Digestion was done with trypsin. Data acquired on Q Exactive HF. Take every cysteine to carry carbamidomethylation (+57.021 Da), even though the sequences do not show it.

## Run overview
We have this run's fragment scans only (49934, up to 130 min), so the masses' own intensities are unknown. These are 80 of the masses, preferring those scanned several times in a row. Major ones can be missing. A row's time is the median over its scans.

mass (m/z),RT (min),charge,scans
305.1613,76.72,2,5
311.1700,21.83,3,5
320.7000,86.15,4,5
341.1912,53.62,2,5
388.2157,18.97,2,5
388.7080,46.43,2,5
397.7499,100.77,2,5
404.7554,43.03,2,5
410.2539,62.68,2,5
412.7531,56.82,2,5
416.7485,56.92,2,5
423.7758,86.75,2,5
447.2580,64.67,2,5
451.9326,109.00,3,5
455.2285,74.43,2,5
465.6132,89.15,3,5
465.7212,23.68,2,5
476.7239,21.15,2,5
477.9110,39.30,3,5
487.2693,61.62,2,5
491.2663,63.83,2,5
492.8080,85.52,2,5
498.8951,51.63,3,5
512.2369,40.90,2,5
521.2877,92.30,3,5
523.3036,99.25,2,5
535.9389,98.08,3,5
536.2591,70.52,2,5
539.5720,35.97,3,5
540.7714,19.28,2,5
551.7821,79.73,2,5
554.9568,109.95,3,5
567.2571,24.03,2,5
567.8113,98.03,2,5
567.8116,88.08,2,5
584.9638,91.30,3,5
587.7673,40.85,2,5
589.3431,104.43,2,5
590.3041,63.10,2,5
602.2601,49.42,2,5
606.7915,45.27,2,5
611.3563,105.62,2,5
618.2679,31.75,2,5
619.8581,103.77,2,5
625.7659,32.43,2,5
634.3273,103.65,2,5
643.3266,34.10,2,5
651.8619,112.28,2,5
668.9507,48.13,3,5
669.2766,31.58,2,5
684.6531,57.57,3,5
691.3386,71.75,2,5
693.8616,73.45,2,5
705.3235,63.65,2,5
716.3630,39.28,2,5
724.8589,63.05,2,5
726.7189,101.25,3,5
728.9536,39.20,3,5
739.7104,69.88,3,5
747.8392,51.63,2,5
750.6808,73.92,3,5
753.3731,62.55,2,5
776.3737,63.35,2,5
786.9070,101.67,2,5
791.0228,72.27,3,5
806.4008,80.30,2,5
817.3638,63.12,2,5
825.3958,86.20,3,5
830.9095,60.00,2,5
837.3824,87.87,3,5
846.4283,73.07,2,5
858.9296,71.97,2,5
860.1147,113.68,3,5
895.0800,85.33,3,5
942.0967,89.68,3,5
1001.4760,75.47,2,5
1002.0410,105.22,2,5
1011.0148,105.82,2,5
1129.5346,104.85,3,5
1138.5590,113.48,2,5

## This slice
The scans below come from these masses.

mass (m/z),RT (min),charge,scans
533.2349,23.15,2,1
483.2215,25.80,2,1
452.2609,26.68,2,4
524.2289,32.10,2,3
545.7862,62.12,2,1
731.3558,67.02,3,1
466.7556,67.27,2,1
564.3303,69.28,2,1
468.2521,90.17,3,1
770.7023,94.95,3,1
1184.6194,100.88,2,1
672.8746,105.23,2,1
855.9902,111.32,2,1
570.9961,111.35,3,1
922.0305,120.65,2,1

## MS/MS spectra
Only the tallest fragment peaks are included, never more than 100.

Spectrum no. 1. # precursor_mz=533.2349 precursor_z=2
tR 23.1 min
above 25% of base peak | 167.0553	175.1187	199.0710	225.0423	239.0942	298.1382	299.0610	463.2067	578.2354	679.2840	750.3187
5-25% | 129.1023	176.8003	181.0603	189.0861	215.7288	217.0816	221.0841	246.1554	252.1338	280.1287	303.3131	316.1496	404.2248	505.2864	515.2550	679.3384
Candidates:
1. ESVATDCQR 99%
Fragment ions: {"175.1187": "y1", "189.0861": "a2", "199.0710": "b2-H2O", "217.0816": "b2", "298.1382": "b3-H2O", "316.1496": "b3", "463.2067": "y3", "578.2354": "y4", "679.2840": "y5", "750.3187": "y6"}

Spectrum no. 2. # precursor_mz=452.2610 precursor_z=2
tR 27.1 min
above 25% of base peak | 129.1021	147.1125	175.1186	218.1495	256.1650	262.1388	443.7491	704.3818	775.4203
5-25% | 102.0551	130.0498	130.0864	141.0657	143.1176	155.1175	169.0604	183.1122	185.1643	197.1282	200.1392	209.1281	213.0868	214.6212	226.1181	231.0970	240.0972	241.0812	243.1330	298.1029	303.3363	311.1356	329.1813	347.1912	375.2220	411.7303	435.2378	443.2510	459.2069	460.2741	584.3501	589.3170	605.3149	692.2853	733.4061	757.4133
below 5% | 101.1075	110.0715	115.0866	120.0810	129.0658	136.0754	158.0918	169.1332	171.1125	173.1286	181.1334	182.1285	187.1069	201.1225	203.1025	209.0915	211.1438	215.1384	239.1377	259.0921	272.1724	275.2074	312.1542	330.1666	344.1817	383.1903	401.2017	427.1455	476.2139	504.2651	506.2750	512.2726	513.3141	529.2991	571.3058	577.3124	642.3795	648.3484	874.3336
Candidates:
1. KAVTELDK 99%
Fragment ions: {"101.1075": "a1", "102.0551": "imm(E)", "129.1021": "y1-H2O", "130.0864": "y1-NH3", "147.1125": "y1", "182.1285": "b2-H2O", "183.1122": "b2-NH3", "200.1392": "b2", "262.1388": "y2", "312.1542": "internal-VTE-H2O", "330.1666": "internal-VTE", "344.1817": "y6-NH3^2", "375.2220": "y3", "401.2017": "internal-AVTE", "443.2510": "precursor-H2O^2", "443.7491": "precursor-NH3^2", "459.2069": "internal-TELD", "504.2651": "y4", "512.2726": "b5-NH3", "529.2991": "b5", "605.3149": "y5", "642.3795": "b6", "704.3818": "y6", "757.4133": "b7", "775.4203": "y7"}

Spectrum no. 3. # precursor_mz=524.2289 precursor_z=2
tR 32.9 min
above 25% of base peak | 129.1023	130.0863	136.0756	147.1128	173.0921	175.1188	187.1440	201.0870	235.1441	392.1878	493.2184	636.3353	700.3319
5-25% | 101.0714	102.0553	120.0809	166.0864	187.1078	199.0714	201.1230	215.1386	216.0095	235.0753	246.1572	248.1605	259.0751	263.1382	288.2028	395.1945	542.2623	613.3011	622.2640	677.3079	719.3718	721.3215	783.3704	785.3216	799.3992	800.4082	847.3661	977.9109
Candidates:
1. AEM[+15.9949]SAFM[+15.9949]TK 99%
Fragment ions: {"102.0553": "imm(E)", "120.0809": "imm(F)", "129.1023": "y1-H2O", "130.0863": "y1-NH3", "147.1128": "y1", "173.0921": "a2", "201.0870": "b2", "248.1605": "y2", "395.1945": "y3", "542.2623": "y4", "613.3011": "y5", "636.3353": "y6-CH4SO", "700.3319": "y6", "783.3704": "y7-CH4SO", "847.3661": "y7"}

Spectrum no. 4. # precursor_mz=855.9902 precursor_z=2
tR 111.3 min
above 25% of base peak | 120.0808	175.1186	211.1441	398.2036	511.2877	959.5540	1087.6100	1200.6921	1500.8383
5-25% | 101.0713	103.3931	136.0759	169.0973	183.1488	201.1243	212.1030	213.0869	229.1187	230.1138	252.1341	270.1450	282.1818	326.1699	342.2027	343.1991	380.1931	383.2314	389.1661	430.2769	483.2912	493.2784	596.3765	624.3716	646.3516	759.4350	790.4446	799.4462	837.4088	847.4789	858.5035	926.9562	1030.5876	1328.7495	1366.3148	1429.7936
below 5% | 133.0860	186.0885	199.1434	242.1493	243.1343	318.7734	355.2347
Candidates:
1. IPATQLGATVISEALAR 99%
Fragment ions: {"101.0713": "imm(Q)", "169.0973": "internal-PA", "175.1186": "y1", "183.1488": "a2", "201.1243": "internal-TV", "211.1441": "b2", "212.1030": "internal-TQ-H2O", "230.1138": "internal-TQ", "242.1493": "internal-QL", "252.1341": "internal-PAT-H2O", "270.1450": "internal-PAT", "282.1818": "b3", "343.1991": "internal-TQL", "355.2347": "a4", "383.2314": "b4", "398.2036": "internal-PATQ", "430.2769": "y4", "483.2912": "a5", "493.2784": "b5-H2O", "511.2877": "b5", "596.3765": "a6", "624.3716": "b6", "646.3516": "y6", "759.4350": "y7", "790.4446": "y16-H2O^2", "799.4462": "y16^2", "847.4789": "precursor-NH3^2", "858.5035": "y8", "959.5540": "y9", "1030.5876": "y10", "1087.6100": "y11", "1200.6921": "y12", "1328.7495": "y13", "1429.7936": "y14", "1500.8383": "y15"}

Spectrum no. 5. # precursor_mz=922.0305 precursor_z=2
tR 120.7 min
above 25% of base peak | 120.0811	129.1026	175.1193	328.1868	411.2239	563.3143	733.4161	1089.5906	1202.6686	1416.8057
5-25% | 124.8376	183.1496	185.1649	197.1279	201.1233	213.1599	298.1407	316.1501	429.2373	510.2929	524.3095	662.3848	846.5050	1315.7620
Candidates:
1. VLDVTLLNELAVSSLTR 99%
Fragment ions: {"175.1193": "y1", "185.1649": "a2", "201.1233": "internal-VT", "213.1599": "b2", "298.1407": "internal-DVT-H2O", "316.1501": "internal-DVT", "328.1868": "b3", "429.2373": "internal-LDVT", "510.2929": "b5-H2O", "563.3143": "y5", "662.3848": "y6", "733.4161": "y7", "846.5050": "y8", "1089.5906": "y10", "1202.6686": "y11", "1315.7620": "y12", "1416.8057": "y13"}

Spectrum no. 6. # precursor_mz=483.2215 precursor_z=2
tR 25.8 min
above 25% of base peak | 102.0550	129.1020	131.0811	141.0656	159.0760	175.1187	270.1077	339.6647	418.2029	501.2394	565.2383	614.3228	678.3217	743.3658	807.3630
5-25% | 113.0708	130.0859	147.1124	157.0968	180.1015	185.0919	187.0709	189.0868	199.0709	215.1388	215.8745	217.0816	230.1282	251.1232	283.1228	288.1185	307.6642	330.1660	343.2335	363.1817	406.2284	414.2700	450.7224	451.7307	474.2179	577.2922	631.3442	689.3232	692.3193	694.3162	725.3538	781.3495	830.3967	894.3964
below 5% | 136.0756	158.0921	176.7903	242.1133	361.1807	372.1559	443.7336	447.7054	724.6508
Candidates:
1. ASELM[+15.9949]GGER 99%
Fragment ions: {"102.0550": "imm(E)", "131.0811": "a2", "141.0656": "b2-H2O", "158.0921": "y1-NH3", "159.0760": "b2", "175.1187": "y1", "187.0709": "internal-GE", "189.0868": "internal-SE-CO", "199.0709": "internal-SE-H2O", "217.0816": "internal-SE", "251.1232": "y5-CH4SO^2", "270.1077": "b3-H2O", "283.1228": "y5^2", "288.1185": "b3", "307.6642": "y6-CH4SO^2", "330.1660": "internal-SEL", "339.6647": "y6^2", "361.1807": "y3", "418.2029": "y4", "447.7054": "y8^2", "474.2179": "precursor-H2O^2", "501.2394": "y5-CH4SO", "565.2383": "y5", "614.3228": "y6-CH4SO", "678.3217": "y6", "743.3658": "y7-CH4SO", "807.3630": "y7", "830.3967": "y8-CH4SO", "894.3964": "y8"}

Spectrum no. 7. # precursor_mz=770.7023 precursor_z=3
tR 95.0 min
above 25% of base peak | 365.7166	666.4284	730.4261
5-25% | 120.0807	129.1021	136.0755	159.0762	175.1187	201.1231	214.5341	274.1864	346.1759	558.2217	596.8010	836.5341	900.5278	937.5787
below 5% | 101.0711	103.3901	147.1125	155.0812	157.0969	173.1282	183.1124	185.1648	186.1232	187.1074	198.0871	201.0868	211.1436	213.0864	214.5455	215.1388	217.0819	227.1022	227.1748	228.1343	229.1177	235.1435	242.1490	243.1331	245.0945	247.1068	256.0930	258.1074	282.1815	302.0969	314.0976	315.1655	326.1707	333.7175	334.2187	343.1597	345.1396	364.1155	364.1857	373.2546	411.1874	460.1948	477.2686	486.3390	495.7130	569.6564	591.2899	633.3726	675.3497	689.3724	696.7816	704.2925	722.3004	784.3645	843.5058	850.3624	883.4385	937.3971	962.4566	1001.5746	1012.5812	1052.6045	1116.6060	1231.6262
Candidates:
1. ASTTM[+15.9949]DVQSAADDTGLPM[+15.9949]LVVR 99%
Fragment ions: {"101.0711": "imm(Q)", "159.0762": "b2", "175.1187": "y1", "211.1436": "internal-LP", "217.0819": "internal-DT", "228.1343": "internal-VQ", "245.0945": "internal-PM[+15.9949]", "258.1074": "internal-AAD", "274.1864": "y2", "302.0969": "internal-ADD", "315.1655": "internal-VQS", "333.7175": "y6-CH4SO^2", "343.1597": "b4-H2O", "345.1396": "internal-SAAD", "364.1155": "internal-TM[+15.9949]D", "365.7166": "y6^2", "373.2546": "y3", "486.3390": "y4", "633.3726": "y5", "666.4284": "y6-CH4SO", "704.2925": "b7-H2O", "722.3004": "b7", "730.4261": "y6", "836.5341": "y8-CH4SO", "843.5058": "y7", "850.3624": "b8", "900.5278": "y8", "937.3971": "b9", "937.5787": "y9-CH4SO", "1001.5746": "y9", "1052.6045": "y10-CH4SO", "1116.6060": "y10", "1231.6262": "y11"}

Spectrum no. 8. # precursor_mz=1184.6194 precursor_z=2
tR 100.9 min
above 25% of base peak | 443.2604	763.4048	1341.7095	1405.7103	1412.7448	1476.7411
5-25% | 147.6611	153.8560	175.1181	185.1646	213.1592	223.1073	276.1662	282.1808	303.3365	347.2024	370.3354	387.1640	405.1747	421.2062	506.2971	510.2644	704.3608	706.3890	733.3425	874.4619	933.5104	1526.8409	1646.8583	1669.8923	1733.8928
Candidates:
1. IVSYATSGLAPEVM[+15.9949]GLGPVYATR 99%
Fragment ions: {"175.1181": "y1", "185.1646": "a2", "213.1592": "b2", "276.1662": "y2", "282.1808": "b3-H2O", "347.2024": "y3", "421.2062": "internal-VSYA", "510.2644": "y4", "704.3608": "b7-H2O", "706.3890": "y6", "763.4048": "y7", "874.4619": "b9-H2O", "933.5104": "y9", "1341.7095": "y13-CH4SO", "1405.7103": "y13", "1412.7448": "y14-CH4SO", "1476.7411": "y14", "1646.8583": "y16", "1669.8923": "y17-CH4SO", "1733.8928": "y17"}

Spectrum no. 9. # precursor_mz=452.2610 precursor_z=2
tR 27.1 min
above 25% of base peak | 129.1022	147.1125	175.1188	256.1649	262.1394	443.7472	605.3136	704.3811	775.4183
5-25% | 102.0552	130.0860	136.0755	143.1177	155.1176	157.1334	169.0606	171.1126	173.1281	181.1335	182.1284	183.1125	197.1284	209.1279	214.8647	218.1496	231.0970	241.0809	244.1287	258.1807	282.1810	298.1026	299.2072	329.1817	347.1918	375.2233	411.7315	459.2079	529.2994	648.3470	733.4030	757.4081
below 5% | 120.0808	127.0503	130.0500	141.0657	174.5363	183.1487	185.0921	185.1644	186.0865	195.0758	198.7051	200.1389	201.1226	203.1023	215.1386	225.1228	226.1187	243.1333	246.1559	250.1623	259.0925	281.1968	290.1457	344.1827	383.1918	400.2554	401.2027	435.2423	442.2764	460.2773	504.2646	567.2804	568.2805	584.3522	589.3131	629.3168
Same precursor as scan 2 and at about the same time. The peaks in common include scan 2's b7, y1, y2, y3, y4, y5, y6 and y7.
Candidates:
1. KAVTELDK 99%
Fragment ions: {"102.0552": "imm(E)", "129.1022": "y1-H2O", "130.0860": "y1-NH3", "147.1125": "y1", "182.1284": "b2-H2O", "183.1125": "b2-NH3", "200.1389": "b2", "244.1287": "y2-H2O", "262.1394": "y2", "281.1968": "b3-H2O", "282.1810": "b3-NH3", "299.2072": "b3", "344.1827": "y6-NH3^2", "375.2233": "y3", "400.2554": "b4", "401.2027": "internal-AVTE", "443.7472": "precursor-NH3^2", "459.2079": "internal-TELD", "504.2646": "y4", "529.2994": "b5", "605.3136": "y5", "704.3811": "y6", "757.4081": "b7", "775.4183": "y7"}

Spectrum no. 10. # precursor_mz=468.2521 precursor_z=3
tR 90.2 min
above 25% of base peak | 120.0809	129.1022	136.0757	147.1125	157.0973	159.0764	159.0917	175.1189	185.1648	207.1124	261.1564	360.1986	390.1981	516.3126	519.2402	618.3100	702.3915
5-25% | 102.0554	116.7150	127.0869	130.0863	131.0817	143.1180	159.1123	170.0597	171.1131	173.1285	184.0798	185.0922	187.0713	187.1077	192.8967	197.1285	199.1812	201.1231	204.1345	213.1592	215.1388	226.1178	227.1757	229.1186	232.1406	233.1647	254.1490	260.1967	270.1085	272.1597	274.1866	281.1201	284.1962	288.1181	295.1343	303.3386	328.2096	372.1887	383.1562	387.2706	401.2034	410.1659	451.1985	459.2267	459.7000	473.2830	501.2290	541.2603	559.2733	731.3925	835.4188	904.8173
Candidates:
1. ASEISALIVEEGGK 99%
Fragment ions: {"102.0554": "imm(E)", "129.1022": "y1-H2O", "130.0863": "y1-NH3", "131.0817": "y3^2", "147.1125": "y1", "159.0764": "b2", "187.1077": "y2-NH3", "204.1345": "y2", "254.1490": "internal-ISA-H2O", "261.1564": "y3", "270.1085": "b3-H2O", "272.1597": "internal-ISA", "288.1181": "b3", "372.1887": "y4-H2O", "390.1981": "y4", "401.2034": "b4", "501.2290": "y5-H2O", "519.2402": "y5", "541.2603": "b6-H2O", "559.2733": "b6", "618.3100": "y6", "731.3925": "y7"}

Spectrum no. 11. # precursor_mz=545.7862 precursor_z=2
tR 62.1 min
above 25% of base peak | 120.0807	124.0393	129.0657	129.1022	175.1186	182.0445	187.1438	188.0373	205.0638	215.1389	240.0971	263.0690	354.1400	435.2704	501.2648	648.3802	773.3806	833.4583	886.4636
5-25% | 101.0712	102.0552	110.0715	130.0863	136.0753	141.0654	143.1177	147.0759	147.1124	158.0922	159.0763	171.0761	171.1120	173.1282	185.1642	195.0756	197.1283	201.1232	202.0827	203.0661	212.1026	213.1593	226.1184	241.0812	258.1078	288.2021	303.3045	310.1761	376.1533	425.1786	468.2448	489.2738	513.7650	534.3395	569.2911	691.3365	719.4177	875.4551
Candidates:
1. EQNANVFLR 99%
Fragment ions: {"101.0712": "imm(Q)", "102.0552": "a1", "120.0807": "imm(F)", "158.0922": "y1-NH3", "175.1186": "y1", "240.0971": "b2-H2O", "241.0812": "b2-NH3", "258.1078": "b2", "288.2021": "y2", "354.1400": "b3-H2O", "425.1786": "b4-H2O", "435.2704": "y3", "534.3395": "y4", "648.3802": "y5", "719.4177": "y6", "833.4583": "y7"}
Another precursor seems to contribute: GM[+15.9949]LGFTGTYK (2+, m/z 545.77): y1 147.1124, b2 205.0638, y2 310.1761, y4 468.2448, y5 569.2911, y7 773.3806, y8 886.4636

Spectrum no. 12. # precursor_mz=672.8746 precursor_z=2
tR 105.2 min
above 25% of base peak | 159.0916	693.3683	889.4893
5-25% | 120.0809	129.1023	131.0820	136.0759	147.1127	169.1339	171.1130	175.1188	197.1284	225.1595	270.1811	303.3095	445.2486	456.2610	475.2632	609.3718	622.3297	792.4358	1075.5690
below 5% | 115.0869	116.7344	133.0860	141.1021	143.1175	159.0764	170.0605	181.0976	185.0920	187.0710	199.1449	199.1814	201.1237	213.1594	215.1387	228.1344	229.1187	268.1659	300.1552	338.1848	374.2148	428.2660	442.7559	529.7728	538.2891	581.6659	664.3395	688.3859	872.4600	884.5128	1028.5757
Candidates:
1. IGVWPVAFTGAAR 99%
Fragment ions: {"120.0809": "imm(F)", "131.0820": "internal-TG-CO", "143.1175": "a2", "159.0764": "internal-TG", "159.0916": "imm(W)", "169.1339": "internal-PV-CO", "171.1130": "b2", "175.1188": "y1", "197.1284": "internal-PV", "268.1659": "internal-PVA", "270.1811": "b3", "338.1848": "y7-H2O^2", "374.2148": "y4", "428.2660": "a4", "445.2486": "y9^2", "456.2610": "b4", "475.2632": "y5", "529.7728": "y10-NH3^2", "538.2891": "y10^2", "622.3297": "y6", "693.3683": "y7", "792.4358": "y8", "872.4600": "y9-NH3", "889.4893": "y9", "1075.5690": "y10"}

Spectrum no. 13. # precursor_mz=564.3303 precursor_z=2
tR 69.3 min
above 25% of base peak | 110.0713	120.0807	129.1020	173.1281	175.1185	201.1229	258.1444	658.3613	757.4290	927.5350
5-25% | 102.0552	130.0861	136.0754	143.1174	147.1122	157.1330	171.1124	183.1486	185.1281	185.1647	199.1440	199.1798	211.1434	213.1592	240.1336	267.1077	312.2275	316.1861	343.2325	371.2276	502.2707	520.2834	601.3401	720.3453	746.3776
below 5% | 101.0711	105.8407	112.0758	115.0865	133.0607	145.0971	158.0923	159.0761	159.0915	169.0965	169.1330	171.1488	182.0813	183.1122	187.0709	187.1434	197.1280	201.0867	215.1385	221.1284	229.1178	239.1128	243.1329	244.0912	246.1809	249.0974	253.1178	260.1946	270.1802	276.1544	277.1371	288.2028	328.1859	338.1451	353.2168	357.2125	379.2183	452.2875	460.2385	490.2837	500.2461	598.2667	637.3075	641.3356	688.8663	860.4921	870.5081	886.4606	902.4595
Candidates:
1. TVGIVGVGNVGR 99%
Fragment ions: {"143.1174": "internal-GI-CO", "158.0923": "y1-NH3", "171.1124": "internal-GI", "173.1281": "a2", "175.1185": "y1", "183.1122": "b2-H2O", "185.1647": "internal-IV-CO", "201.1229": "b2", "213.1592": "internal-IV", "240.1336": "b3-H2O", "258.1444": "b3", "270.1802": "internal-VGI", "343.2325": "a4", "353.2168": "b4-H2O", "371.2276": "b4", "379.2183": "y8^2", "452.2875": "b5-H2O", "502.2707": "y5", "601.3401": "y6", "641.3356": "y7-NH3", "658.3613": "y7", "757.4290": "y8", "870.5081": "y9", "927.5350": "y10"}

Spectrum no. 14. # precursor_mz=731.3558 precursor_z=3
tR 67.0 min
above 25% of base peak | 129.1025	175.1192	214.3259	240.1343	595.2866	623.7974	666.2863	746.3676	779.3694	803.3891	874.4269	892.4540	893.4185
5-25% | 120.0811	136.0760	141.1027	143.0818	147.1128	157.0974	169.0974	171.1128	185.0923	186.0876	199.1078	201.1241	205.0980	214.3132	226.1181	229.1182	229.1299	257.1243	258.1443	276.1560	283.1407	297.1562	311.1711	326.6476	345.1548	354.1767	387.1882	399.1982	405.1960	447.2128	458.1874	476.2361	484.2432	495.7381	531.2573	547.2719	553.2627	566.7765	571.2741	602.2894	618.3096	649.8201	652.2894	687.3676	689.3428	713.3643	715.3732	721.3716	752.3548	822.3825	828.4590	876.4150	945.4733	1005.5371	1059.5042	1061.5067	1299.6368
Candidates:
1. FGVSAAAM[+15.9949]AAPAAGGAAGGAAAAEEK isolated at M+1 99%
Fragment ions: {"120.0811": "imm(F)", "129.1025": "y1-H2O", "147.1128": "y1", "186.0876": "internal-AGG", "205.0980": "b2", "240.1343": "internal-AAP", "257.1243": "internal-AAGG", "258.1443": "y2-H2O", "276.1560": "y2", "297.1562": "internal-PAAG", "311.1711": "internal-AAPA", "354.1767": "internal-PAAGG", "387.1882": "y3-H2O", "405.1960": "y3", "476.2361": "y4", "547.2719": "y5", "618.3096": "y6", "649.8201": "y16^2", "689.3428": "y7", "746.3676": "y8", "803.3891": "y9", "822.3825": "b9", "874.4269": "y10", "893.4185": "b10", "1059.5042": "y13", "1061.5067": "b12"}

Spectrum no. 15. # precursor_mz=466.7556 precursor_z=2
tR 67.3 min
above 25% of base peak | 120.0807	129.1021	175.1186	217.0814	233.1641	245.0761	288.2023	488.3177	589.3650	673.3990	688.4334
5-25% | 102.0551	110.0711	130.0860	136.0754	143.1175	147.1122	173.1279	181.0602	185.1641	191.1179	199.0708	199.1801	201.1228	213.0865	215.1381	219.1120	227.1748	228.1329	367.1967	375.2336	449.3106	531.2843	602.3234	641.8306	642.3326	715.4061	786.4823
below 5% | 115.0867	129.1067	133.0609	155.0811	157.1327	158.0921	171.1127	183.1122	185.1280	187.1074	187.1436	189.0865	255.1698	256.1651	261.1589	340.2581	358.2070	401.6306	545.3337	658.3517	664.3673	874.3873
Candidates:
1. DEVTLSLR 98%
Fragment ions: {"102.0551": "imm(E)", "158.0921": "y1-NH3", "173.1279": "internal-VT-CO", "175.1186": "y1", "183.1122": "internal-VT-H2O", "187.1436": "internal-TL-CO", "201.1228": "internal-VT", "215.1381": "internal-TL", "217.0814": "a2", "245.0761": "b2", "288.2023": "y2", "358.2070": "y3-NH3", "375.2336": "y3", "488.3177": "y4", "589.3650": "y5", "688.4334": "y6"}

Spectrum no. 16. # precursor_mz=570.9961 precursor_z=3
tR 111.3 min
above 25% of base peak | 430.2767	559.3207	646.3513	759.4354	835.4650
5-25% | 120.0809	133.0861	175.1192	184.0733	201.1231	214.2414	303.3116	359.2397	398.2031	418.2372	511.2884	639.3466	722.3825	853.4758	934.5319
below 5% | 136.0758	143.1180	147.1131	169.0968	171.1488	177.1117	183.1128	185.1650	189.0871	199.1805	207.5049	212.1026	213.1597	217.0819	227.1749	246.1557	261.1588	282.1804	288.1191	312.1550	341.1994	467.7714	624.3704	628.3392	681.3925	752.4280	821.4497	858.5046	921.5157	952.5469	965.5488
Same neutral mass as scan 4, at another charge and at about the same time. Recurring here: that scan's b3, b5, b6, y1, y4, y6, y7 and y8.
Candidates:
1. IPATQLGATVISEALAR 99%
Fragment ions: {"169.0968": "internal-PA", "175.1192": "y1", "183.1128": "internal-TV-H2O", "185.1650": "internal-VI-CO", "189.0871": "internal-SE-CO", "201.1231": "internal-TV", "213.1597": "internal-VI", "217.0819": "internal-SE", "246.1557": "y2", "282.1804": "b3", "288.1191": "internal-SEA", "359.2397": "y3", "398.2031": "internal-PATQ", "430.2767": "y4", "511.2884": "b5", "559.3207": "y5", "624.3704": "b6", "628.3392": "y6-H2O", "646.3513": "y6", "681.3925": "b7", "752.4280": "b8", "759.4354": "y7", "835.4650": "b9-H2O", "853.4758": "b9", "858.5046": "y8", "934.5319": "b10-H2O", "952.5469": "b10"}

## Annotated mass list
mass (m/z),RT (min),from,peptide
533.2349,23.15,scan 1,ESVATDCQR
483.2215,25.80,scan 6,ASELM[+15.9949]GGER
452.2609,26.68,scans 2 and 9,KAVTELDK
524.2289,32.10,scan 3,AEM[+15.9949]SAFM[+15.9949]TK
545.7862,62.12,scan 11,EQNANVFLR
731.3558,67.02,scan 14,FGVSAAAM[+15.9949]AAPAAGGAAGGAAAAEEK isolated at M+1
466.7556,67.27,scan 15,DEVTLSLR
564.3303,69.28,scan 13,TVGIVGVGNVGR
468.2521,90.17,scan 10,ASEISALIVEEGGK
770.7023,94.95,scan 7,ASTTM[+15.9949]DVQSAADDTGLPM[+15.9949]LVVR
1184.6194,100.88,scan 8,IVSYATSGLAPEVM[+15.9949]GLGPVYATR
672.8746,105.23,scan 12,IGVWPVAFTGAAR
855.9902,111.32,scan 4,IPATQLGATVISEALAR
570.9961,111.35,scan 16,IPATQLGATVISEALAR
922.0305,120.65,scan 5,VLDVTLLNELAVSSLTR